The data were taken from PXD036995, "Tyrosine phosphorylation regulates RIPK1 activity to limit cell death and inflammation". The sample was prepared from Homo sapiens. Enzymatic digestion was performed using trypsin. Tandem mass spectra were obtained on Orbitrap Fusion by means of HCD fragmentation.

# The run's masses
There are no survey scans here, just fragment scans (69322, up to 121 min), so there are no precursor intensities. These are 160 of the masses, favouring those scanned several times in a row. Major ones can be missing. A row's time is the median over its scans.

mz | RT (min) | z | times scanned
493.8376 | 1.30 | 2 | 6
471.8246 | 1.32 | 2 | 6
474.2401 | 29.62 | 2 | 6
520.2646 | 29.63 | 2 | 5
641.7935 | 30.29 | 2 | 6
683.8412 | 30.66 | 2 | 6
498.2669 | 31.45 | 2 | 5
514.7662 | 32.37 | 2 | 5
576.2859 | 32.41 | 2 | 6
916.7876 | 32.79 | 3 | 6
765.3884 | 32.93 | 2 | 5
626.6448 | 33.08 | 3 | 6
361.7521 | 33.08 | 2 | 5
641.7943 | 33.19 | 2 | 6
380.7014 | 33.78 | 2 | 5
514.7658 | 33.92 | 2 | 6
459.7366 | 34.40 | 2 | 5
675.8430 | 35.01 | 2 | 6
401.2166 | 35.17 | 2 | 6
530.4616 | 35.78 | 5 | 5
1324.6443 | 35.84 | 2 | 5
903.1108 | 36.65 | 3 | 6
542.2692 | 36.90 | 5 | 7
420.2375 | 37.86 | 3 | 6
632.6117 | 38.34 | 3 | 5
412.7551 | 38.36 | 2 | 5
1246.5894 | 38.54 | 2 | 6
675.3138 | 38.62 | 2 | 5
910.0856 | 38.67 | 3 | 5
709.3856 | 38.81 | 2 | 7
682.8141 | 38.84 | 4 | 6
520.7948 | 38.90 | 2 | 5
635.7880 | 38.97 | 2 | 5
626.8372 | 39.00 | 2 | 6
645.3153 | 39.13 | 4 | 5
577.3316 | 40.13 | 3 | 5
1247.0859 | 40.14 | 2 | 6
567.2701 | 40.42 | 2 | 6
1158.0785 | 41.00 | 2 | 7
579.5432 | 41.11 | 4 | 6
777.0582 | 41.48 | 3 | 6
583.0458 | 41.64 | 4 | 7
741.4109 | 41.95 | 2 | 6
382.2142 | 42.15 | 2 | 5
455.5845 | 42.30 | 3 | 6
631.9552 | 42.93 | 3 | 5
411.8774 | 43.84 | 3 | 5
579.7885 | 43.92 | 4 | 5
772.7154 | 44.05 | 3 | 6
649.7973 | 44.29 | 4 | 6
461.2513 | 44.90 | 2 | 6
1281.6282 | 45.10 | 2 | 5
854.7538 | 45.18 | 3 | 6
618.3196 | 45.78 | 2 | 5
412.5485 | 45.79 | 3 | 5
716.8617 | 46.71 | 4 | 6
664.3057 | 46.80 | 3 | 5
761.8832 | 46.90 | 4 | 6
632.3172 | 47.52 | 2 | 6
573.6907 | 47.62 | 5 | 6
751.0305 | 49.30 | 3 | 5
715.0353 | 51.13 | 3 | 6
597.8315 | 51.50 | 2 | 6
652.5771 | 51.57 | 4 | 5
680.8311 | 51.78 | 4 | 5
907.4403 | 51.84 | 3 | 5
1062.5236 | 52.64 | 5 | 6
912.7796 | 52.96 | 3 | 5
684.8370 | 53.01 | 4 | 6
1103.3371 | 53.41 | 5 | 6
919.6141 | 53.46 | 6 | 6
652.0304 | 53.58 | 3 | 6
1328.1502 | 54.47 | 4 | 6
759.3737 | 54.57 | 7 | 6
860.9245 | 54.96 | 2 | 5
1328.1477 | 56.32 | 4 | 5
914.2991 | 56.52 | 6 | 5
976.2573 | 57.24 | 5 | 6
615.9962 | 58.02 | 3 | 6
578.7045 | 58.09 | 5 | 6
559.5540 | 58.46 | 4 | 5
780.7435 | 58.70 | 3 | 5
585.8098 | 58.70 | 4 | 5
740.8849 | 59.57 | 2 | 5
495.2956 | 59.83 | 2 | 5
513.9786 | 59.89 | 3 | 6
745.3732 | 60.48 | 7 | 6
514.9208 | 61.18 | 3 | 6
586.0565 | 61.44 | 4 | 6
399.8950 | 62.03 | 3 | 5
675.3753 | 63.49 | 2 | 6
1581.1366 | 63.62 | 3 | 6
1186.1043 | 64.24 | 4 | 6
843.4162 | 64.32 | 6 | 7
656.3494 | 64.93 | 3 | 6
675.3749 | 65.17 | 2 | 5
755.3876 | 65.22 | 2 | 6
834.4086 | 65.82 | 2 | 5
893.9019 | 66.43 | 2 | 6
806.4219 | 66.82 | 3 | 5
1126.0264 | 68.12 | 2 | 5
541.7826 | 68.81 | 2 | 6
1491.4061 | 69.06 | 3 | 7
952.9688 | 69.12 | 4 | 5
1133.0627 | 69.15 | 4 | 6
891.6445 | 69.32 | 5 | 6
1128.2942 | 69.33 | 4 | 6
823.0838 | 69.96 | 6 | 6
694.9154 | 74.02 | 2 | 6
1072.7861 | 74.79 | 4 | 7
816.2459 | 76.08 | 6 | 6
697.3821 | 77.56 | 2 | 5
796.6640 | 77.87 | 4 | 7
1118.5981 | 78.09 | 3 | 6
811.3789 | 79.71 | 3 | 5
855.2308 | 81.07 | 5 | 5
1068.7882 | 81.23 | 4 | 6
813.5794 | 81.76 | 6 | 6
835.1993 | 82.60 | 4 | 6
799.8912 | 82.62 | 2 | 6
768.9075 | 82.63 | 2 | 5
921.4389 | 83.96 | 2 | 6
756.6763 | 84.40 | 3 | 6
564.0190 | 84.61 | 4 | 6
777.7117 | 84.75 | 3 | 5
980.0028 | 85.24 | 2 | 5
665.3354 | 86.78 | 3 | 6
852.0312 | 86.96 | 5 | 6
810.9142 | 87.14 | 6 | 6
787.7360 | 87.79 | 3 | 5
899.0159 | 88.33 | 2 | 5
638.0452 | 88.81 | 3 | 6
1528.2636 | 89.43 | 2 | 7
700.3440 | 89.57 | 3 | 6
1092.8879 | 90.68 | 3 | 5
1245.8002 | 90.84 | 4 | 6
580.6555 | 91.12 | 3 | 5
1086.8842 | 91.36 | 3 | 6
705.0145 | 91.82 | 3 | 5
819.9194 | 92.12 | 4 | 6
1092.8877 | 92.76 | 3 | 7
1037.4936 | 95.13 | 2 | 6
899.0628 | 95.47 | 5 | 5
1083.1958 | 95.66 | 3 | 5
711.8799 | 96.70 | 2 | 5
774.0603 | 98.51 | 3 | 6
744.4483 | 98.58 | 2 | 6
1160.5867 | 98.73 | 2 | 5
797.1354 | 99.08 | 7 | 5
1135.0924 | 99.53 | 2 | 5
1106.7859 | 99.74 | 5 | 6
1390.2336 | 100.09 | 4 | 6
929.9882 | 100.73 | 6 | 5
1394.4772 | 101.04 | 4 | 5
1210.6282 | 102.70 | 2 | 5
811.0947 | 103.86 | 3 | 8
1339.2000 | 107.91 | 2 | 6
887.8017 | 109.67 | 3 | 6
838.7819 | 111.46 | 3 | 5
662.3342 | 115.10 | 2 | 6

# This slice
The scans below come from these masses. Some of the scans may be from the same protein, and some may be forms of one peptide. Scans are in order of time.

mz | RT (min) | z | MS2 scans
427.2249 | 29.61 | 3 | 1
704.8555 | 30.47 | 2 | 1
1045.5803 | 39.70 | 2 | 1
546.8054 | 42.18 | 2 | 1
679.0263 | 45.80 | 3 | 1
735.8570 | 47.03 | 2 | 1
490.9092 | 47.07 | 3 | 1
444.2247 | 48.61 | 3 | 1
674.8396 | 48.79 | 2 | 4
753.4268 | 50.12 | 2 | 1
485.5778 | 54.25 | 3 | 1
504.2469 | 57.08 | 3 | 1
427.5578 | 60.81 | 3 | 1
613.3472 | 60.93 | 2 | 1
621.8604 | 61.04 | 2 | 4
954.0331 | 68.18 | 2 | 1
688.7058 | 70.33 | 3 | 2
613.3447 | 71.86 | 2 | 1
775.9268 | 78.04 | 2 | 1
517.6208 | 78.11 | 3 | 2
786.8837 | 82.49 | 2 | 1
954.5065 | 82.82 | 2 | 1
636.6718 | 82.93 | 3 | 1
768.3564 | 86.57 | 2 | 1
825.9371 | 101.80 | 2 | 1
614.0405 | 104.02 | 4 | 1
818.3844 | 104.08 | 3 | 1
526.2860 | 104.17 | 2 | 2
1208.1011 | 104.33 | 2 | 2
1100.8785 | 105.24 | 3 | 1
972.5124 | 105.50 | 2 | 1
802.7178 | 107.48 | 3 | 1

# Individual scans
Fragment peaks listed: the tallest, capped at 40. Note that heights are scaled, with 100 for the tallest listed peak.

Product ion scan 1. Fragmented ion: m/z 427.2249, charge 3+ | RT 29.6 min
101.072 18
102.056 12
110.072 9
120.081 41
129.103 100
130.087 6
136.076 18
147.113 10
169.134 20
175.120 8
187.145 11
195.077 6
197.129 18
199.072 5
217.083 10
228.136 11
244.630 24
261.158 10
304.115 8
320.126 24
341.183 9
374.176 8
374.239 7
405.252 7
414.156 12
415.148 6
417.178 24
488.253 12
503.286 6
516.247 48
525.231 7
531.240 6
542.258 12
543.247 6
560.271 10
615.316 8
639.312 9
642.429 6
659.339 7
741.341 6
Candidates, best first:
  KYIDQEELNK [highly likely, 90%]
Source protein: Heat shock protein HSP 90-alpha (HSP90AA1, P07900) (or a close relative)
Ion assignments: [(147.113, "y1"), (261.158, "y2"), (374.239, "y3"), (503.286, "y4"), (405.252, "b3"), (129.103, "y1-H2O"), (130.087, "y1-NH3"), (101.072, "immonium Q"), (102.056, "immonium E"), (136.076, "immonium Y")]

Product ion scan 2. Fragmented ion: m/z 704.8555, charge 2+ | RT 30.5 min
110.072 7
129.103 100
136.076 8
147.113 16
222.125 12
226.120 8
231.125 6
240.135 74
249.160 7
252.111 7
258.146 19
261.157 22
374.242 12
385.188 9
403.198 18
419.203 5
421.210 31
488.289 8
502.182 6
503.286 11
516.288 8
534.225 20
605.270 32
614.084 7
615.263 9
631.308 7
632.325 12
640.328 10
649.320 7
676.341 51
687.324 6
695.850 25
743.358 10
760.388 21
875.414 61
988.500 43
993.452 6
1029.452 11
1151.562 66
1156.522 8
Compared with scan 1, this peptide measures about 129.04 Da heavier. Shared peaks include scan 1's y1, y2, y3 and y4.
Candidates, best first:
  EKYIDQEELNK [almost certain, 99%]
Source protein: Heat shock protein HSP 90-alpha (HSP90AA1, P07900) (or a close relative)
Ion assignments: [(147.113, "y1"), (261.157, "y2"), (374.242, "y3"), (503.286, "y4"), (632.325, "y5"), (760.388, "y6"), (875.414, "y7"), (988.500, "y8"), (1151.562, "y9"), (640.328, "y10++"), (258.146, "b2"), (421.210, "b3"), (649.320, "b5"), (129.103, "y1-H2O"), (743.358, "y6-NH3"), (240.135, "b2-H2O"), (403.198, "b3-H2O"), (516.288, "b4-H2O"), (631.308, "b5-H2O"), (695.850, "prec-H2O++"), (502.182, "internal DQEE"), (136.076, "immonium Y")]

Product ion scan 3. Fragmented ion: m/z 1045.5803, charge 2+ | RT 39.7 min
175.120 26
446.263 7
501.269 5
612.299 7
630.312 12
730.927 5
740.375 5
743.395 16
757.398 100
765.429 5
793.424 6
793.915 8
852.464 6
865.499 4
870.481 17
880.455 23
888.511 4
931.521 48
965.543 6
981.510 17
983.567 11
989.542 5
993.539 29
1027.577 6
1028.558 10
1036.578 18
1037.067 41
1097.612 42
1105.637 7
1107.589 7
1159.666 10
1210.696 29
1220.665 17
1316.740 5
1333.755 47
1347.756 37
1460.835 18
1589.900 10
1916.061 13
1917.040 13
Candidates, best first:
  LDSGKELHINLIPNKQDR [almost certain, 99%]
Source protein: Heat shock protein HSP 90-alpha (HSP90AA1, P07900)
Ion assignments: [(175.120, "y1"), (757.398, "y6"), (870.481, "y7"), (983.567, "y8"), (1097.612, "y9"), (1210.696, "y10"), (1347.756, "y11"), (1460.835, "y12"), (730.927, "y12++"), (931.521, "y16++"), (501.269, "b5"), (630.312, "b6"), (743.395, "b7"), (880.455, "b8"), (993.539, "b9"), (1107.589, "b10"), (1220.665, "b11"), (1333.755, "b12"), (740.375, "y6-NH3"), (612.299, "b6-H2O"), (852.464, "a8"), (965.543, "a9"), (1036.578, "prec-H2O++"), (1037.067, "prec-NH3++")]

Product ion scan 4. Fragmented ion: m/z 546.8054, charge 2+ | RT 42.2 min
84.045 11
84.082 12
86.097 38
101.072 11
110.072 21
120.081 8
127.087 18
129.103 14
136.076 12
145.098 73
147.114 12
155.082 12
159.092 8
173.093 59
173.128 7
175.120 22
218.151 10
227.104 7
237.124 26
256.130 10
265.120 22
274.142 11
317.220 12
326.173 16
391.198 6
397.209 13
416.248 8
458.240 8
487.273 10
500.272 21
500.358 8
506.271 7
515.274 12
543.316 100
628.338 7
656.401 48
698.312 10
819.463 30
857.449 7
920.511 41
Candidates, best first:
  TATYLPEVAK [almost certain, 99%]
Source protein: Nuclear protein AMMECR1 (AMMECR1, Q9Y4X0) (or a close relative)
Ion assignments: [(147.114, "y1"), (218.151, "y2"), (317.220, "y3"), (543.316, "y5"), (656.401, "y6"), (819.463, "y7"), (920.511, "y8"), (173.093, "b2"), (274.142, "b3"), (129.103, "y1-H2O"), (487.273, "y9-H2O++"), (155.082, "b2-H2O"), (256.130, "b3-H2O"), (857.449, "b8-H2O"), (145.098, "a2"), (227.104, "internal PE"), (237.124, "internal TY-CO"), (265.120, "internal TY"), (326.173, "internal PEV"), (397.209, "internal PEVA"), (84.045, "immonium E-H2O"), (84.082, "immonium K-NH3"), (86.097, "immonium L/I"), (136.076, "immonium Y")]

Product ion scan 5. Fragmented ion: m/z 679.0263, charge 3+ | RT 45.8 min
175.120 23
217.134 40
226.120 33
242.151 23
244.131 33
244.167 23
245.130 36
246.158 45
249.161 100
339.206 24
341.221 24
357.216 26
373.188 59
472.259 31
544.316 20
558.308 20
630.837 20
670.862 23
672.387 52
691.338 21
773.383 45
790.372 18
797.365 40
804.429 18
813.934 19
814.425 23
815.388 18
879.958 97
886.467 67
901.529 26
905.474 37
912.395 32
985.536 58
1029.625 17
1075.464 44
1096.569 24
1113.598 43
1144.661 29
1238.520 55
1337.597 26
Candidates, best first:
  YIDQEELN(deam)KTKPIWTR [highly likely, 85%]
Source protein: Heat shock protein HSP 90-alpha (HSP90AA1, P07900) (or a close relative)
Ion assignments: [(175.120, "y1"), (672.387, "y5"), (901.529, "y7"), (1029.625, "y8"), (1144.661, "y9"), (879.958, "y14++"), (558.308, "y4-NH3"), (813.934, "y13-NH3++"), (249.161, "a2"), (357.216, "internal LN(deam)K")]

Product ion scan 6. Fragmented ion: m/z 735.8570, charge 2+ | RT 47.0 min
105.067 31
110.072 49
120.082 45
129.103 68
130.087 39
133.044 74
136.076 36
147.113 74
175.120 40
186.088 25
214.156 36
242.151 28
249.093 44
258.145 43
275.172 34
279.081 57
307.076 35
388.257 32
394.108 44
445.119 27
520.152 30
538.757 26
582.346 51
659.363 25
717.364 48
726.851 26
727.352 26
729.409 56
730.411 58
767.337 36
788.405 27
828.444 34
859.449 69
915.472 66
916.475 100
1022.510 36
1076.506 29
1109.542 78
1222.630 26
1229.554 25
Candidates, best first:
  M(ox)TLSYAEYLAHR [almost certain, 99%]
Source protein: Nuclear protein AMMECR1 (AMMECR1, Q9Y4X0)
Ion assignments: [(175.120, "y1"), (659.363, "y5"), (788.405, "y6"), (859.449, "y7"), (1022.510, "y8"), (1109.542, "y9"), (1222.630, "y10"), (249.093, "b2"), (726.851, "prec-H2O++"), (727.352, "prec-NH3++"), (110.072, "immonium H"), (136.076, "immonium Y")]

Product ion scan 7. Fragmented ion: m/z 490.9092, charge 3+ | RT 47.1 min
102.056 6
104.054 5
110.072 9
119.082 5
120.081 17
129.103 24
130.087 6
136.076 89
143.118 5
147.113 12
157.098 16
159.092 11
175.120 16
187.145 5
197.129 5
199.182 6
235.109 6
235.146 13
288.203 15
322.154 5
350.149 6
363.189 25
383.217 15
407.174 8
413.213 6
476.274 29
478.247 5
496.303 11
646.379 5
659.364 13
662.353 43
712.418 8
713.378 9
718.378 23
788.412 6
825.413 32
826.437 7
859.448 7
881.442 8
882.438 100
Same neutral mass as scan 6, in a different charge state and at about the same time. Recurring here: that scan's y1, y5, y6 and y7.
Candidates, best first:
  M(ox)TLSYAEYLAHR [almost certain, 99%]
Source protein: Nuclear protein AMMECR1 (AMMECR1, Q9Y4X0)
Ion assignments: [(175.120, "y1"), (383.217, "y3"), (496.303, "y4"), (659.364, "y5"), (788.412, "y6"), (859.448, "y7"), (102.056, "immonium E"), (104.054, "immonium M"), (110.072, "immonium H"), (136.076, "immonium Y")]

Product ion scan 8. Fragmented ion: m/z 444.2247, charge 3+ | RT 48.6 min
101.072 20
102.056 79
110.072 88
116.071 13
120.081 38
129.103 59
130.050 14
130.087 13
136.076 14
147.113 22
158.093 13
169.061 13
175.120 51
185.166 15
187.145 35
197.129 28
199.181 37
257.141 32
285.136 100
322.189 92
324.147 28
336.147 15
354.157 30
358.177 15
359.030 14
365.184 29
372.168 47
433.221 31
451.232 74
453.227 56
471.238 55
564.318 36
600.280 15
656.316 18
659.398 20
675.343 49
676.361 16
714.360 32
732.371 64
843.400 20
Candidates, best first:
  HFSVE(-h2o)GQLEFR [about even, 50%]
Source protein: Heat shock protein HSP 90-alpha (HSP90AA1, P07900) (or a close relative), if the peptide is right
Ion assignments: [(175.120, "y1"), (322.189, "y2"), (451.232, "y3"), (564.318, "y4"), (285.136, "b2"), (372.168, "b3"), (471.238, "b4"), (158.093, "y1-NH3"), (433.221, "y3-H2O"), (675.343, "y5-NH3"), (732.371, "y6-NH3"), (843.400, "y7-NH3"), (354.157, "b3-H2O"), (453.227, "b4-H2O"), (257.141, "a2"), (169.061, "internal E(-h2o)G"), (101.072, "immonium Q"), (102.056, "immonium E"), (110.072, "immonium H"), (120.081, "immonium F")]

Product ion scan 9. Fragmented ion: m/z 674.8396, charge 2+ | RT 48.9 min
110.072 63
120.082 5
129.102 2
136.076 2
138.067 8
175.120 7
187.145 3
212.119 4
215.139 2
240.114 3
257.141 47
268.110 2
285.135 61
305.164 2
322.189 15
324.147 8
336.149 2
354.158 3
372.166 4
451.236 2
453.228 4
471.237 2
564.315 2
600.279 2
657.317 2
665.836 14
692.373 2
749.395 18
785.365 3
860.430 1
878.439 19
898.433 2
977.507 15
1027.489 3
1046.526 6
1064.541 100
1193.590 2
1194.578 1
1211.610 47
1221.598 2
Candidates, best first:
  HFSVEGQLEFR [almost certain, 99%]
Source protein: Heat shock protein HSP 90-alpha (HSP90AA1, P07900) (or a close relative)
Ion assignments: [(175.120, "y1"), (322.189, "y2"), (451.236, "y3"), (564.315, "y4"), (692.373, "y5"), (749.395, "y6"), (878.439, "y7"), (977.507, "y8"), (1064.541, "y9"), (1211.610, "y10"), (285.135, "b2"), (372.166, "b3"), (471.237, "b4"), (600.279, "b5"), (785.365, "b7"), (1027.489, "b9"), (305.164, "y2-NH3"), (860.430, "y7-H2O"), (1046.526, "y9-H2O"), (1193.590, "y10-H2O"), (1194.578, "y10-NH3"), (354.158, "b3-H2O"), (453.228, "b4-H2O"), (257.141, "a2"), (665.836, "prec-H2O++"), (110.072, "immonium H"), (120.082, "immonium F")]

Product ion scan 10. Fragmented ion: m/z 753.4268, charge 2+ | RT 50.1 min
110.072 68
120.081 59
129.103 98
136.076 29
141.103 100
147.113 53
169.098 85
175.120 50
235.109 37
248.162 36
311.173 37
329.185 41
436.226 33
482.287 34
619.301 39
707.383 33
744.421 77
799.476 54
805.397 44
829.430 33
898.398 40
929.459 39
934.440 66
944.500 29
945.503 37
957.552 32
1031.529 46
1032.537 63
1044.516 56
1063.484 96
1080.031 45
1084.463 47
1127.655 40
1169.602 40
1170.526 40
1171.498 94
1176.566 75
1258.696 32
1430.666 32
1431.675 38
Candidates, best first:
  RTLTIVDTGIGMTK [about even, 45%]
  RTLTLVDTGIGMTK [about even, 45%]
Source protein: Heat shock protein HSP 90-alpha (HSP90AA1, P07900) (or a close relative)
Ion assignments, taking the likeliest candidate: [(147.113, "y1"), (248.162, "y2"), (436.226, "y4"), (707.383, "y7"), (799.476, "b7"), (957.552, "b9"), (1127.655, "b11"), (1258.696, "b12"), (129.103, "y1-H2O"), (744.421, "prec-H2O++")]

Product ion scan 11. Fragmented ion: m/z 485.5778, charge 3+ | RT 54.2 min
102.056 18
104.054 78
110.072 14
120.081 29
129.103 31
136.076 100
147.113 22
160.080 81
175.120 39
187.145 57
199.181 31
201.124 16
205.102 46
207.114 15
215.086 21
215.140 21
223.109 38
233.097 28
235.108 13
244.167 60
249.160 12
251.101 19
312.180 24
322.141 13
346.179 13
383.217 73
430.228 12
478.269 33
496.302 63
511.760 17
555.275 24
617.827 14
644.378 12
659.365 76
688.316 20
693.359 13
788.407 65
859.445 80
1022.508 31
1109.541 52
Relative to scan 6, this peptide measures about 15.99 Da lighter. Recurring here: that scan's y1, y5, y6, y7, y8 and y9.
Candidates, best first:
  MTLSYAEYLAHR [almost certain, 99%]
Source protein: Nuclear protein AMMECR1 (AMMECR1, Q9Y4X0)
Ion assignments: [(175.120, "y1"), (312.180, "y2"), (383.217, "y3"), (496.302, "y4"), (659.365, "y5"), (788.407, "y6"), (859.445, "y7"), (430.228, "y7++"), (1022.508, "y8"), (511.760, "y8++"), (1109.541, "y9"), (555.275, "y9++"), (233.097, "b2"), (346.179, "b3"), (215.086, "b2-H2O"), (205.102, "a2"), (187.145, "internal TL-CO"), (201.124, "internal LS"), (207.114, "internal YA-CO"), (215.140, "internal TL"), (235.108, "internal YA"), (322.141, "internal SYA"), (102.056, "immonium E"), (104.054, "immonium M"), (110.072, "immonium H"), (136.076, "immonium Y")]

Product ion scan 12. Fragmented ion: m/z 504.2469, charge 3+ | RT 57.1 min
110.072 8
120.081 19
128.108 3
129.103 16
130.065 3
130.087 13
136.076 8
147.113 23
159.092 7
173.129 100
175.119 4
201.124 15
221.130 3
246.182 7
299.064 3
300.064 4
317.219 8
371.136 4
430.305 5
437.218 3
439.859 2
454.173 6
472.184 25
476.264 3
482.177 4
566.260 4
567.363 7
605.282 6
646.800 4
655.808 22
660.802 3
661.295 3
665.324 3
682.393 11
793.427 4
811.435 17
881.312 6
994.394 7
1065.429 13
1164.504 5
Candidates, best first:
  SLTN(-nh3)DWEDHLAVK [more likely than not, 70%]
Source protein: Heat shock protein HSP 90-alpha (HSP90AA1, P07900) (or a close relative), if the peptide is right
Ion assignments: [(147.113, "y1"), (246.182, "y2"), (317.219, "y3"), (430.305, "y4"), (567.363, "y5"), (682.393, "y6"), (811.435, "y7"), (605.282, "y10++"), (655.808, "y11++"), (201.124, "b2"), (129.103, "y1-H2O"), (130.087, "y1-NH3"), (793.427, "y7-H2O"), (646.800, "y11-H2O++"), (173.129, "a2"), (437.218, "internal DHLA"), (110.072, "immonium H"), (159.092, "immonium W")]

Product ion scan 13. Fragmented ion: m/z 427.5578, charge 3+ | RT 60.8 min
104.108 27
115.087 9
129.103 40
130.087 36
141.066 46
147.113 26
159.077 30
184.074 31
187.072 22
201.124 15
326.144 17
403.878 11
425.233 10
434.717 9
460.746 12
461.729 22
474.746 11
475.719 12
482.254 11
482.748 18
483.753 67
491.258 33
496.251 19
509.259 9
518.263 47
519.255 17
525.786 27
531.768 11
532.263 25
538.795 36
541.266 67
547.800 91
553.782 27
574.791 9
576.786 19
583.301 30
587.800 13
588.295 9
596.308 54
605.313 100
Candidates, best first: not identified

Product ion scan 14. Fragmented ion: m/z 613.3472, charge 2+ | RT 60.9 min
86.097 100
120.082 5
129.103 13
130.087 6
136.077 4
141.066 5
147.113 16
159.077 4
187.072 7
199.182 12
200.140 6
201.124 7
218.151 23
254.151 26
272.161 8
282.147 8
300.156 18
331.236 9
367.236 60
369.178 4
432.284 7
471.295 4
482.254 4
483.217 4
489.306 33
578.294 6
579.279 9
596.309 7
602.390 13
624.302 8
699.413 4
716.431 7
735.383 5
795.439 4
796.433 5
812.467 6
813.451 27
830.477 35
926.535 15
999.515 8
Candidates, best first:
  ADLIN(-nh3)NLGTIAK [more likely than not, 65%]
  ADLINN(-nh3)LGTIAK [less likely, 5%]
Source protein: Heat shock protein HSP 90-alpha (HSP90AA1, P07900) (or a close relative), if the peptide is right
Ion assignments, taking the likeliest candidate: [(147.113, "y1"), (218.151, "y2"), (331.236, "y3"), (432.284, "y4"), (489.306, "y5"), (602.390, "y6"), (716.431, "y7"), (813.451, "y8"), (926.535, "y9"), (187.072, "b2"), (300.156, "b3"), (624.302, "b6"), (129.103, "y1-H2O"), (130.087, "y1-NH3"), (200.140, "y2-H2O"), (201.124, "y2-NH3"), (471.295, "y5-H2O"), (699.413, "y7-NH3"), (795.439, "y8-H2O"), (282.147, "b3-H2O"), (159.077, "a2"), (272.161, "a3"), (596.309, "a6"), (86.097, "immonium L/I")]

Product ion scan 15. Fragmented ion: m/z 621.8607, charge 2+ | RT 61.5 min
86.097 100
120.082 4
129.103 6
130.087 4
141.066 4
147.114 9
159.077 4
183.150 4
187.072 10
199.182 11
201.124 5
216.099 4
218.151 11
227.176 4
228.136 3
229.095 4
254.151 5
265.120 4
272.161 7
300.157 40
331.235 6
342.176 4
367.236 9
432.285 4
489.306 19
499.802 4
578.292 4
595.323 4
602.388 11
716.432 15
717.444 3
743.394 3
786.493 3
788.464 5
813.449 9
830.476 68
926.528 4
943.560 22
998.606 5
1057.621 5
Candidates, best first:
  ADLINNLGTIAK [almost certain, 99%]
Source protein: Heat shock protein HSP 90-alpha (HSP90AA1, P07900) (or a close relative)
Ion assignments: [(147.114, "y1"), (218.151, "y2"), (331.235, "y3"), (432.285, "y4"), (489.306, "y5"), (602.388, "y6"), (716.432, "y7"), (830.476, "y8"), (943.560, "y9"), (187.072, "b2"), (300.157, "b3"), (129.103, "y1-H2O"), (130.087, "y1-NH3"), (201.124, "y2-NH3"), (813.449, "y8-NH3"), (926.528, "y9-NH3"), (159.077, "a2"), (272.161, "a3"), (199.182, "internal LI-CO"), (227.176, "internal LI"), (228.136, "internal IN"), (229.095, "internal NN"), (342.176, "internal INN"), (86.097, "immonium L/I")]

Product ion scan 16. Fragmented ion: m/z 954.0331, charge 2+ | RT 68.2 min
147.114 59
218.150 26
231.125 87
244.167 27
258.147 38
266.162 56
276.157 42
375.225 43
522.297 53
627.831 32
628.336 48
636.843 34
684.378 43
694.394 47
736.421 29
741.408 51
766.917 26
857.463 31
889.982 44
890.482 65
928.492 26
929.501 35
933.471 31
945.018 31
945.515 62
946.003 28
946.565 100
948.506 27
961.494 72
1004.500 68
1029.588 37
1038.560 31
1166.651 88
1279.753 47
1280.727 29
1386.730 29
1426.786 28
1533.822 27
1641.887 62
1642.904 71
Candidates, best first:
  KHSQFIGYPITLFVEK [almost certain, 99%]
Source protein: Heat shock protein HSP 90-alpha (HSP90AA1, P07900) (or a close relative)
Ion assignments: [(147.114, "y1"), (276.157, "y2"), (375.225, "y3"), (522.297, "y4"), (736.421, "y6"), (946.565, "y8"), (1166.651, "y10"), (1641.887, "y14"), (889.982, "y15++"), (266.162, "b2"), (741.408, "b6"), (961.494, "b8"), (636.843, "b11++"), (766.917, "b13++"), (258.147, "y2-H2O"), (628.336, "b11-NH3++"), (684.378, "b12-H2O++"), (945.018, "prec-H2O++"), (945.515, "prec-NH3++"), (890.482, "y15++ M+1"), (1642.904, "y14 M+1")]

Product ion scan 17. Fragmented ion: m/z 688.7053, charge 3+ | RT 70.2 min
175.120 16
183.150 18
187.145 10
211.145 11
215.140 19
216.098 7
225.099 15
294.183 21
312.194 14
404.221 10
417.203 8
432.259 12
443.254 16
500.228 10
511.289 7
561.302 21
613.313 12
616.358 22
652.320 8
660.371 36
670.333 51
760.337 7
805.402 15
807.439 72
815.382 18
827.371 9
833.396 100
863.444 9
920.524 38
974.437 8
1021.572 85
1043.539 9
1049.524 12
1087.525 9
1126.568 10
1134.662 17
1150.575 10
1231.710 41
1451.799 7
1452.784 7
Candidates, best first:
  HSQFIGYPITLFVEKER [almost certain, 99%]
Source protein: Heat shock protein HSP 90-alpha (HSP90AA1, P07900)
Ion assignments: [(175.120, "y1"), (432.259, "y3"), (561.302, "y4"), (660.371, "y5"), (807.439, "y6"), (404.221, "y6++"), (920.524, "y7"), (1021.572, "y8"), (511.289, "y8++"), (1134.662, "y9"), (1231.710, "y10"), (616.358, "y10++"), (1451.799, "y12"), (225.099, "b2"), (500.228, "b4"), (613.313, "b5"), (670.333, "b6"), (833.396, "b7"), (417.203, "b7++"), (1043.539, "b9"), (652.320, "b6-H2O"), (815.382, "b7-H2O"), (1126.568, "b10-H2O"), (805.402, "a7"), (183.150, "internal PI-CO"), (187.145, "internal IT-CO"), (211.145, "internal PI"), (215.140, "internal IT"), (216.098, "internal SQ"), (294.183, "internal PIT-H2O"), (312.194, "internal PIT")]

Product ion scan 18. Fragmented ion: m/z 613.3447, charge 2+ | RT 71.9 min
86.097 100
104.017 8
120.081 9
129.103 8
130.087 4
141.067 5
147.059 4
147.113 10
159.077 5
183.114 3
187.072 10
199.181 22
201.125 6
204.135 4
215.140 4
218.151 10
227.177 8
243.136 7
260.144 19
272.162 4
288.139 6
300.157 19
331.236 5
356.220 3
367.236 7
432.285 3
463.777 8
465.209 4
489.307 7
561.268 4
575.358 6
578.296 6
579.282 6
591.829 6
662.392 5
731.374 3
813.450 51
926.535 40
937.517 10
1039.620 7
Candidates, best first:
  ADLINN(-nh3)LGTIAK [less likely, 35%]
  ADLIN(-nh3)NLGTIAK [less likely, 35%]
Source protein: Heat shock protein HSP 90-alpha (HSP90AA1, P07900) (or a close relative), if the peptide is right
Ion assignments, taking the likeliest candidate: [(147.113, "y1"), (218.151, "y2"), (331.236, "y3"), (432.285, "y4"), (489.307, "y5"), (813.450, "y8"), (926.535, "y9"), (1039.620, "y10"), (187.072, "b2"), (300.157, "b3"), (129.103, "y1-H2O"), (130.087, "y1-NH3"), (201.125, "y2-NH3"), (159.077, "a2"), (272.162, "a3"), (199.181, "internal LI-CO"), (215.140, "internal TI"), (227.177, "internal LI"), (86.097, "immonium L/I")]

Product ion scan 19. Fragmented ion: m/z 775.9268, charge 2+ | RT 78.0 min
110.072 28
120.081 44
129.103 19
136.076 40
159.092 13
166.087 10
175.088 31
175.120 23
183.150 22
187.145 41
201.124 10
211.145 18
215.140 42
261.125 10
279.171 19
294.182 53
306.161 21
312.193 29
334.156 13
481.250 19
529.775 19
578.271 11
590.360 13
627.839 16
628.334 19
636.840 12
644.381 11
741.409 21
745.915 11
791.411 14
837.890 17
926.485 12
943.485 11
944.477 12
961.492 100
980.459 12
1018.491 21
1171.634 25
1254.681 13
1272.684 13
Compared with scan 16, the neutral mass is about 356.21 Da lighter. Shared peaks include that scan's b6, b8 and b11++. Shifted by that mass: that scan's y4 to 166.087 (y1 here), y8 to 590.360 (y5 here).
Candidates, best first:
  KHSQFIGYPITLF [almost certain, 99%]
Source protein: Heat shock protein HSP 90-alpha (HSP90AA1, P07900) (or a close relative)
Ion assignments: [(166.087, "y1"), (279.171, "y2"), (590.360, "y5"), (481.250, "b4"), (741.409, "b6"), (961.492, "b8"), (529.775, "b9++"), (1171.634, "b10"), (1272.684, "b11"), (636.840, "b11++"), (943.485, "b8-H2O"), (944.477, "b8-NH3"), (1254.681, "b11-H2O"), (627.839, "b11-H2O++"), (628.334, "b11-NH3++"), (183.150, "internal PI-CO"), (187.145, "internal IT-CO"), (211.145, "internal PI"), (215.140, "internal IT"), (261.125, "internal YP"), (294.182, "internal PIT-H2O"), (312.193, "internal PIT"), (110.072, "immonium H"), (120.081, "immonium F"), (136.076, "immonium Y")]

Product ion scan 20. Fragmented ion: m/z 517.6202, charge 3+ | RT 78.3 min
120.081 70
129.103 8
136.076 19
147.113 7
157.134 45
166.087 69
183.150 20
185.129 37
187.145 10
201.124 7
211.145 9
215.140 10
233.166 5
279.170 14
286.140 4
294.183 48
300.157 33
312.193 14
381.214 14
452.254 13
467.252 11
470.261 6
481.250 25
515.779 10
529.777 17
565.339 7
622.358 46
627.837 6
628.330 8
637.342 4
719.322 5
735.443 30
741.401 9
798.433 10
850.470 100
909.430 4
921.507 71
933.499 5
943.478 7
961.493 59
Same neutral mass as scan 19, in a different charge state and at about the same time. The peaks in common include scan 19's b4, b6, b8, b9++, y1 and y2.
Candidates, best first:
  KHSQFIGYPITLF [almost certain, 99%]
Source protein: Heat shock protein HSP 90-alpha (HSP90AA1, P07900) (or a close relative)
Ion assignments: [(166.087, "y1"), (279.170, "y2"), (481.250, "b4"), (628.330, "b5"), (741.401, "b6"), (798.433, "b7"), (961.493, "b8"), (529.777, "b9++"), (943.478, "b8-H2O"), (627.837, "b11-H2O++"), (933.499, "a8"), (294.183, "internal PIT-H2O"), (312.193, "internal PIT"), (120.081, "immonium F"), (136.076, "immonium Y")]

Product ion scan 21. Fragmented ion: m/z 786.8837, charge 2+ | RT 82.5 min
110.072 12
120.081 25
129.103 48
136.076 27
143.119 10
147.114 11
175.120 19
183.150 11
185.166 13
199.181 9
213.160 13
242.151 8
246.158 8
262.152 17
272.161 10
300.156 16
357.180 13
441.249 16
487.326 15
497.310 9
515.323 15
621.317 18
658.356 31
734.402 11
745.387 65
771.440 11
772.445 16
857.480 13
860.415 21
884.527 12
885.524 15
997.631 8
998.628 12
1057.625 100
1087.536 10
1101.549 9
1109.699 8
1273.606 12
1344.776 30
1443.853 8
Candidates, best first:
  (ac)-SGLGENLDPLASDSR [almost certain, 99%]
Source protein: Nuclear receptor coactivator 3 (NCOA3, Q9Y6Q9)
Ion assignments: [(175.120, "y1"), (262.152, "y2"), (745.387, "y7"), (860.415, "y8"), (1087.536, "y10"), (1273.606, "y12"), (300.156, "b3"), (357.180, "b4"), (272.161, "a3")]

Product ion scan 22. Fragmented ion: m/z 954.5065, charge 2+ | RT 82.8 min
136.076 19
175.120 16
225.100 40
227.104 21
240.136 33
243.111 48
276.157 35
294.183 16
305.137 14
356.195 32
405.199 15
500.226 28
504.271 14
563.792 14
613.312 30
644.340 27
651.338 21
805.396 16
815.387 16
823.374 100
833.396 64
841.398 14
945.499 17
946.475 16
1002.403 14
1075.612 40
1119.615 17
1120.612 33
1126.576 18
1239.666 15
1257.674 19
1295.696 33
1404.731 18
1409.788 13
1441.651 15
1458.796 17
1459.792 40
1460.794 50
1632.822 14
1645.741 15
Against scan 17, this peptide measures about 156.10 Da lighter. Recurring here: that scan's b2, b4, b5 and b7. Moved by the same mass: that scan's y3 to 276.157 (y2 here), y4 to 405.199 (y3 here), y5 to 504.271 (y4 here), y6 to 651.338 (y5 here), y10 to 1075.612 (y9 here).
Candidates, best first:
  HSQFIGYPITLFVEKE [almost certain, 99%]
Source protein: Heat shock protein HSP 90-alpha (HSP90AA1, P07900)
Ion assignments: [(276.157, "y2"), (405.199, "y3"), (504.271, "y4"), (651.338, "y5"), (1075.612, "y9"), (1295.696, "y11"), (225.100, "b2"), (500.226, "b4"), (613.312, "b5"), (833.396, "b7"), (1257.674, "b11"), (1404.731, "b12"), (815.387, "b7-H2O"), (1126.576, "b10-H2O"), (563.792, "b10-H2O++"), (1239.666, "b11-H2O"), (945.499, "prec-H2O++"), (136.076, "immonium Y")]

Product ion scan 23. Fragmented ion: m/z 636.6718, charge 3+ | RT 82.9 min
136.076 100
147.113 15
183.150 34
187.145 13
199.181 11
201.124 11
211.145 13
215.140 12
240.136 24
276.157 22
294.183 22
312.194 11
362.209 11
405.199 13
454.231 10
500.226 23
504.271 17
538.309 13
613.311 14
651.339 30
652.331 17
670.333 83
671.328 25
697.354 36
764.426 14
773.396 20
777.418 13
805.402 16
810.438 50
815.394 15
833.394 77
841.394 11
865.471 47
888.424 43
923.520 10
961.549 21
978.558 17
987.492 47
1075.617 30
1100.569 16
The same neutral mass as scan 22, at another charge and at about the same time. Recurring here: that scan's b4, b5, b7, y2, y3, y4, y5 and y9.
Candidates, best first:
  HSQFIGYPITLFVEKE [almost certain, 99%]
Source protein: Heat shock protein HSP 90-alpha (HSP90AA1, P07900)
Ion assignments: [(276.157, "y2"), (405.199, "y3"), (504.271, "y4"), (651.339, "y5"), (764.426, "y6"), (865.471, "y7"), (978.558, "y8"), (1075.617, "y9"), (538.309, "y9++"), (500.226, "b4"), (613.311, "b5"), (670.333, "b6"), (833.394, "b7"), (652.331, "b6-H2O"), (815.394, "b7-H2O"), (805.402, "a7"), (183.150, "internal PI-CO"), (187.145, "internal IT-CO"), (211.145, "internal PI"), (215.140, "internal IT"), (294.183, "internal PIT-H2O"), (312.194, "internal PIT"), (362.209, "internal TLF"), (136.076, "immonium Y")]

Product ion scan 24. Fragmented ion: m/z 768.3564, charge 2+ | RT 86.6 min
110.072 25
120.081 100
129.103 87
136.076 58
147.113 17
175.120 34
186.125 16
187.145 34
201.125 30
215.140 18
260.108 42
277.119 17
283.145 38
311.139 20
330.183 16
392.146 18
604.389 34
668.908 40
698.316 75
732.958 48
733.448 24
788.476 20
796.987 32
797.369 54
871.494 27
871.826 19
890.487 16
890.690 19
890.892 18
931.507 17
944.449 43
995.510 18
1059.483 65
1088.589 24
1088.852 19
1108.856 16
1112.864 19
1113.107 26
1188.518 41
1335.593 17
Candidates, best first:
  LSFEDFVTM(diox)TASR [highly likely, 85%]
Source protein: Peflin (PEF1, Q9UBV8)
Ion assignments: [(175.120, "y1"), (698.316, "y6"), (944.449, "y8"), (1059.483, "y9"), (1188.518, "y10"), (1335.593, "y11"), (201.125, "b2"), (330.183, "b3-H2O"), (392.146, "internal FED"), (120.081, "immonium F")]

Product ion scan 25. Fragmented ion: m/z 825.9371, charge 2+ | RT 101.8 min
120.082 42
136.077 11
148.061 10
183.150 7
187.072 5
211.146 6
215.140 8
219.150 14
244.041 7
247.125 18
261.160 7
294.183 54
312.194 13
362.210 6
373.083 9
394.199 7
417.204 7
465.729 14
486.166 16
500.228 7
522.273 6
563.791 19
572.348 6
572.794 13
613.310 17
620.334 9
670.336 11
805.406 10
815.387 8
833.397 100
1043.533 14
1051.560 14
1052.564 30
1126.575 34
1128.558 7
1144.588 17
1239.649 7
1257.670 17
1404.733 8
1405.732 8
Relative to scan 23, the neutral mass is about 257.13 Da lighter. The peaks in common include that scan's b4, b5, b6 and b7. Moved by the same mass: scan 23's y3 to 148.061 (y1 here), y5 to 394.199 (y3 here).
Candidates, best first:
  HSQFIGYPITLFVE [almost certain, 99%]
Source protein: Heat shock protein HSP 90-alpha (HSP90AA1, P07900) (or a close relative)
Ion assignments: [(148.061, "y1"), (247.125, "y2"), (394.199, "y3"), (500.228, "b4"), (613.310, "b5"), (670.336, "b6"), (833.397, "b7"), (417.204, "b7++"), (465.729, "b8++"), (1043.533, "b9"), (522.273, "b9++"), (1144.588, "b10"), (572.794, "b10++"), (1257.670, "b11"), (1404.733, "b12"), (815.387, "b7-H2O"), (1126.575, "b10-H2O"), (563.791, "b10-H2O++"), (1239.649, "b11-H2O"), (620.334, "b11-H2O++"), (805.406, "a7"), (183.150, "internal PI-CO"), (211.146, "internal PI"), (215.140, "internal IT"), (261.160, "internal FI"), (294.183, "internal PIT-H2O"), (312.194, "internal PIT"), (362.210, "internal TLF"), (572.348, "internal PITLF"), (120.082, "immonium F"), (136.077, "immonium Y"), (1405.732, "b12 M+1")]

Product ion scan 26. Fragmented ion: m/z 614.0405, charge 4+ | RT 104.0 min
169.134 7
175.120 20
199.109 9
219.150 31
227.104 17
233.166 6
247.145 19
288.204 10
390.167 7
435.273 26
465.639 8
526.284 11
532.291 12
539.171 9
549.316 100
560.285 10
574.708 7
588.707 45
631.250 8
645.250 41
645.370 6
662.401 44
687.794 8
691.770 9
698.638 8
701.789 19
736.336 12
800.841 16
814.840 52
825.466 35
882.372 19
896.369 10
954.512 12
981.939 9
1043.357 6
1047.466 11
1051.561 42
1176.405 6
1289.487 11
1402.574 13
Candidates, best first:
  VFIMDNC(cam)EELIPEYLNFIR with a potassium ion in place of a proton (+37.956 Da) (unlocalised) [highly likely, 90%]
Source protein: Heat shock protein HSP 90-alpha (HSP90AA1, P07900)
Ion assignments: [(175.120, "y1"), (288.204, "y2"), (435.273, "y3"), (549.316, "y4"), (662.401, "y5"), (825.466, "y6"), (954.512, "y7"), (1051.561, "y8"), (526.284, "y8++"), (981.939, "y15++"), (1047.466, "y16++"), (247.145, "b2"), (1176.405, "b9"), (1402.574, "b11"), (532.291, "y4-NH3"), (645.370, "y5-NH3"), (219.150, "a2"), (199.109, "internal PE-CO"), (227.104, "internal PE"), (390.167, "internal PEY")]

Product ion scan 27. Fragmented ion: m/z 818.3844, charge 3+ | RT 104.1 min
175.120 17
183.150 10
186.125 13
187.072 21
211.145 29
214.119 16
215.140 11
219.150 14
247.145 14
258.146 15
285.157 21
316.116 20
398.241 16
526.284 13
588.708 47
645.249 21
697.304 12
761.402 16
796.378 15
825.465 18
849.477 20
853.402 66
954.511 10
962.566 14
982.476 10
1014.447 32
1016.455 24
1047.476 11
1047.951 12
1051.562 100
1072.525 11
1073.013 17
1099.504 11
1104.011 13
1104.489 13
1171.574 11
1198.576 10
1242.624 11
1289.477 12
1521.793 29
Candidates, best first:
  VFIMDNC(cam)EELIPEYLNFIR, carrying a potassium ion in place of a proton (+37.956 Da) at an undetermined site [about even, 40%]
Source protein: Heat shock protein HSP 90-alpha (HSP90AA1, P07900), if the peptide is right
Ion assignments: [(175.120, "y1"), (825.465, "y6"), (954.511, "y7"), (1051.562, "y8"), (526.284, "y8++"), (1104.011, "y17++"), (247.145, "b2"), (219.150, "a2")]

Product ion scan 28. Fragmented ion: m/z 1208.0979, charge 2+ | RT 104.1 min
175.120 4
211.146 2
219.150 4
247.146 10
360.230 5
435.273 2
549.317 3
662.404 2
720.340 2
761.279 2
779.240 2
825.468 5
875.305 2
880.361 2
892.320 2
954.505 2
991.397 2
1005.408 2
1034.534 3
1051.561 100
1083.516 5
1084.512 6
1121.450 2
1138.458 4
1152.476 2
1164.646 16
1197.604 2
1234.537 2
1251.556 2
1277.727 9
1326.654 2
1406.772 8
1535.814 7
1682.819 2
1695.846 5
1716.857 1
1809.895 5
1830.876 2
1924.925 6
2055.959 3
Against scan 26, the neutral mass is about 37.95 Da lighter. The peaks in common include that scan's b2, y1, y3, y4, y5, y6, y7 and y8. Shifted by that mass: that scan's b9 to 1138.458.
Candidates, best first:
  VFIMDNC(cam)EELIPEYLNFIR [almost certain, 99%]
Source protein: Heat shock protein HSP 90-alpha (HSP90AA1, P07900)
Ion assignments: [(175.120, "y1"), (435.273, "y3"), (549.317, "y4"), (662.404, "y5"), (825.468, "y6"), (954.505, "y7"), (1051.561, "y8"), (1164.646, "y9"), (1277.727, "y10"), (1406.772, "y11"), (1535.814, "y12"), (1695.846, "y13"), (1809.895, "y14"), (1924.925, "y15"), (2055.959, "y16"), (247.146, "b2"), (360.230, "b3"), (720.340, "b6"), (1138.458, "b9"), (1034.534, "y8-NH3"), (991.397, "b8-H2O"), (219.150, "a2"), (211.146, "internal IP")]

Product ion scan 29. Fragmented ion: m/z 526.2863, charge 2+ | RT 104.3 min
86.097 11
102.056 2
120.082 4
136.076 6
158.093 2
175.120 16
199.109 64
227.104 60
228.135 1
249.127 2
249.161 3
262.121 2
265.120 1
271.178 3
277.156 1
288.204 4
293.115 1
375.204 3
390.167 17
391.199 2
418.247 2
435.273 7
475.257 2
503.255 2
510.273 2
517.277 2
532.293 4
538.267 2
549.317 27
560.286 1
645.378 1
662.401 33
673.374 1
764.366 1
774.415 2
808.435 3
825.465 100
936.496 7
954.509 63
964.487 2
Compared with scan 28, the neutral mass is about 1363.62 Da lighter. Recurring here: scan 28's y1, y3, y4, y5, y6 and y7.
Candidates, best first:
  PEYLNFIR [almost certain, 99%]
Source protein: Heat shock protein HSP 90-alpha (HSP90AA1, P07900) (or a close relative)
Ion assignments: [(175.120, "y1"), (288.204, "y2"), (435.273, "y3"), (549.317, "y4"), (662.401, "y5"), (825.465, "y6"), (954.509, "y7"), (227.104, "b2"), (390.167, "b3"), (503.255, "b4"), (764.366, "b6"), (158.093, "y1-NH3"), (271.178, "y2-NH3"), (418.247, "y3-NH3"), (532.293, "y4-NH3"), (645.378, "y5-NH3"), (808.435, "y6-NH3"), (936.496, "y7-H2O"), (199.109, "a2"), (475.257, "a4"), (517.277, "prec-H2O++"), (228.135, "internal LN"), (249.161, "internal YL-CO"), (262.121, "internal NF"), (265.120, "internal EY-CO"), (277.156, "internal YL"), (293.115, "internal EY"), (375.204, "internal LNF"), (391.199, "internal YLN"), (538.267, "internal YLNF"), (86.097, "immonium L/I"), (102.056, "immonium E"), (120.082, "immonium F"), (136.076, "immonium Y")]

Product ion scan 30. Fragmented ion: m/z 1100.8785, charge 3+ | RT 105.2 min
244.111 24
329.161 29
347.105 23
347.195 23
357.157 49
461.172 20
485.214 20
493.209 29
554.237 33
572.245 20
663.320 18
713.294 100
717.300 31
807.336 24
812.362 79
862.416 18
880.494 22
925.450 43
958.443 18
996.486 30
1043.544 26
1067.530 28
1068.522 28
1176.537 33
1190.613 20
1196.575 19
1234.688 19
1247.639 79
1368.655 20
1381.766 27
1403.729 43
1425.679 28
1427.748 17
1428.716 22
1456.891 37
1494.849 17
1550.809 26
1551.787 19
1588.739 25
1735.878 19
Candidates, best first:
  AFMEALQAGADISM(ox)IGQFGVGFYSAYLVAEK [highly likely, 90%]
Source protein: Heat shock protein HSP 90-alpha (HSP90AA1, P07900) (or a close relative)
Ion assignments: [(347.195, "y3"), (880.494, "y8"), (1043.544, "y9"), (1190.613, "y10"), (1247.639, "y11"), (1403.729, "y13"), (1550.809, "y14"), (1735.878, "y16"), (663.320, "b6"), (862.416, "b8")]

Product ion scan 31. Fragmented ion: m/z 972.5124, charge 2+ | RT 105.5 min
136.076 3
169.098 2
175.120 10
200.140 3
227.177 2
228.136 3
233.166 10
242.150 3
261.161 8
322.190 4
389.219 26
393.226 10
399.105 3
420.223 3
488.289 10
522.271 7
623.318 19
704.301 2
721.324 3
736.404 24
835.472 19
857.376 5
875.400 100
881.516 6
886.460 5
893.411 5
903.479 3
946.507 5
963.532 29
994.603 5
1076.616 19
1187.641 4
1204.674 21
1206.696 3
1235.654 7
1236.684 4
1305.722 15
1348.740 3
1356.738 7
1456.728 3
Candidates, best first:
  FIQVC(triox)TQLQVLTEAFR [highly likely, 90%]
Source protein: Peflin (PEF1, Q9UBV8)
Ion assignments: [(175.120, "y1"), (322.190, "y2"), (393.226, "y3"), (522.271, "y4"), (623.318, "y5"), (736.404, "y6"), (835.472, "y7"), (963.532, "y8"), (1076.616, "y9"), (1204.674, "y10"), (1305.722, "y11"), (1456.728, "y12"), (261.161, "b2"), (389.219, "b3"), (488.289, "b4"), (946.507, "y8-NH3"), (1187.641, "y10-NH3"), (233.166, "a2"), (200.140, "internal QV-CO"), (228.136, "internal QV"), (242.150, "internal IQ")]

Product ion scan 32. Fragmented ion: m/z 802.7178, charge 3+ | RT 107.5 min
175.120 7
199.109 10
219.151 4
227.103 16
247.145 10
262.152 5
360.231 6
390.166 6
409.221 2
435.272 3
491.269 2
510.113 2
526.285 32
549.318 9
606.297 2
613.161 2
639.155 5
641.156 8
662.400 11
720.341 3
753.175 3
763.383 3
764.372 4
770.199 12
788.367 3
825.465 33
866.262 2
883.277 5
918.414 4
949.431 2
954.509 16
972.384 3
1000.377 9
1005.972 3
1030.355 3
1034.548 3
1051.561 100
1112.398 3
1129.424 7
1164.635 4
Relative to scan 28, the neutral mass is about 9.05 Da lighter. Recurring here: scan 28's y1, y3, y4, y5, y6, y7, y8 and y9. Shifted by that mass: that scan's b9 to 1129.424.
Candidates, best first:
  VFIMDNC(triox)EELIPEYLNFIR [highly likely, 85%]
Source protein: Heat shock protein HSP 90-alpha (HSP90AA1, P07900)
Ion assignments: [(175.120, "y1"), (435.272, "y3"), (549.318, "y4"), (662.400, "y5"), (825.465, "y6"), (954.509, "y7"), (1051.561, "y8"), (526.285, "y8++"), (1164.635, "y9"), (247.145, "b2"), (360.231, "b3"), (491.269, "b4"), (606.297, "b5"), (720.341, "b6"), (1000.377, "b8"), (1129.424, "b9"), (949.431, "y15-H2O++"), (1112.398, "b9-NH3"), (219.151, "a2"), (972.384, "a8"), (199.109, "internal PE-CO"), (227.103, "internal PE"), (390.166, "internal PEY"), (510.113, "internal DNC(triox)E")]

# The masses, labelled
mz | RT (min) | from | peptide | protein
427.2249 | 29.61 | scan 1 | KYIDQEELNK | HSP90AA1 (or a close relative)
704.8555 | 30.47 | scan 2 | EKYIDQEELNK | HSP90AA1 (or a close relative)
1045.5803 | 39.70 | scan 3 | LDSGKELHINLIPNKQDR | HSP90AA1
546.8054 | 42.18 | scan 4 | TATYLPEVAK | AMMECR1 (or a close relative)
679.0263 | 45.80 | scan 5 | YIDQEELN(deam)KTKPIWTR | HSP90AA1 (or a close relative)
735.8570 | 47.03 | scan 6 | M(ox)TLSYAEYLAHR | AMMECR1
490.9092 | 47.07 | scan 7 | M(ox)TLSYAEYLAHR | AMMECR1
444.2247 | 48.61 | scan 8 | HFSVE(-h2o)GQLEFR (uncertain) | HSP90AA1 (or a close relative), if the peptide is right
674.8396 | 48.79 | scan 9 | HFSVEGQLEFR | HSP90AA1 (or a close relative)
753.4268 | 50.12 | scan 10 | RTLTIVDTGIGMTK (I or L uncertain) | HSP90AA1 (or a close relative)
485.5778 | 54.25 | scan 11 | MTLSYAEYLAHR | AMMECR1
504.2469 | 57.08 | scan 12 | SLTN(-nh3)DWEDHLAVK (uncertain) | HSP90AA1 (or a close relative), if the peptide is right
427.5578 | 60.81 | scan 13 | no label | -
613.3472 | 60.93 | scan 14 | ADLIN(-nh3)NLGTIAK (uncertain) | HSP90AA1 (or a close relative), if the peptide is right
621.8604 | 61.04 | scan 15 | ADLINNLGTIAK | HSP90AA1 (or a close relative)
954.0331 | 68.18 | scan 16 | KHSQFIGYPITLFVEK | HSP90AA1 (or a close relative)
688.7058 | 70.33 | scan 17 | HSQFIGYPITLFVEKER | HSP90AA1
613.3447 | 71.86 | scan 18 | ADLINN(-nh3)LGTIAK (only a guess) | HSP90AA1 (or a close relative), if the peptide is right
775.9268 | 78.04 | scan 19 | KHSQFIGYPITLF | HSP90AA1 (or a close relative)
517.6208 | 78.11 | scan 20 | KHSQFIGYPITLF | HSP90AA1 (or a close relative)
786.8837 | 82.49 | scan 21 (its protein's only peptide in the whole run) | (ac)-SGLGENLDPLASDSR | NCOA3 (rests on one peptide)
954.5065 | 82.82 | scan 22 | HSQFIGYPITLFVEKE | HSP90AA1
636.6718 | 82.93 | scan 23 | HSQFIGYPITLFVEKE | HSP90AA1
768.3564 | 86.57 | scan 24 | LSFEDFVTM(diox)TASR | PEF1
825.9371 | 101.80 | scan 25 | HSQFIGYPITLFVE | HSP90AA1 (or a close relative)
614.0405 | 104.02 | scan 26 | VFIMDNC(cam)EELIPEYLNFIR, carrying a potassium ion in place of a proton (+37.956 Da) at an undetermined site | HSP90AA1
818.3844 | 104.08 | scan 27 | VFIMDNC(cam)EELIPEYLNFIR, carrying a potassium ion in place of a proton (+37.956 Da) at an undetermined site (only a guess) | HSP90AA1, if the peptide is right
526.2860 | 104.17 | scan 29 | PEYLNFIR | HSP90AA1 (or a close relative)
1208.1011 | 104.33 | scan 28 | VFIMDNC(cam)EELIPEYLNFIR | HSP90AA1
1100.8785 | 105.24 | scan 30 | AFMEALQAGADISM(ox)IGQFGVGFYSAYLVAEK | HSP90AA1 (or a close relative)
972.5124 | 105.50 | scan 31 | FIQVC(triox)TQLQVLTEAFR | PEF1
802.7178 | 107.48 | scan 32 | VFIMDNC(triox)EELIPEYLNFIR | HSP90AA1

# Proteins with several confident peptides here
- Scans 1, 2, 3, 5, 9, 10, 15, 16, 17, 19, 20, 22, 23, 25, 26, 28, 29, 30 and 32: 15 peptides of Heat shock protein HSP 90-alpha (HSP90AA1, P07900). These scans cover residues 70-112, 117-147, 209-226, 282-299, 328-338 and 368-386 of its 732 residues. 11 of the peptides could also come from a close relative. Scans 8, 12, 14, 18 and 27 may belong here too.
- Scans 4, 6, 7 and 11: 2 peptides of Nuclear protein AMMECR1 (AMMECR1, Q9Y4X0). These scans cover residues 252-261 and 302-313 of its 333 residues. 1 of the peptides could also come from a close relative.
- Scans 24 and 31: 2 peptides of Peflin (PEF1, Q9UBV8). These scans cover residues 243-258 and 270-282 of its 284 residues.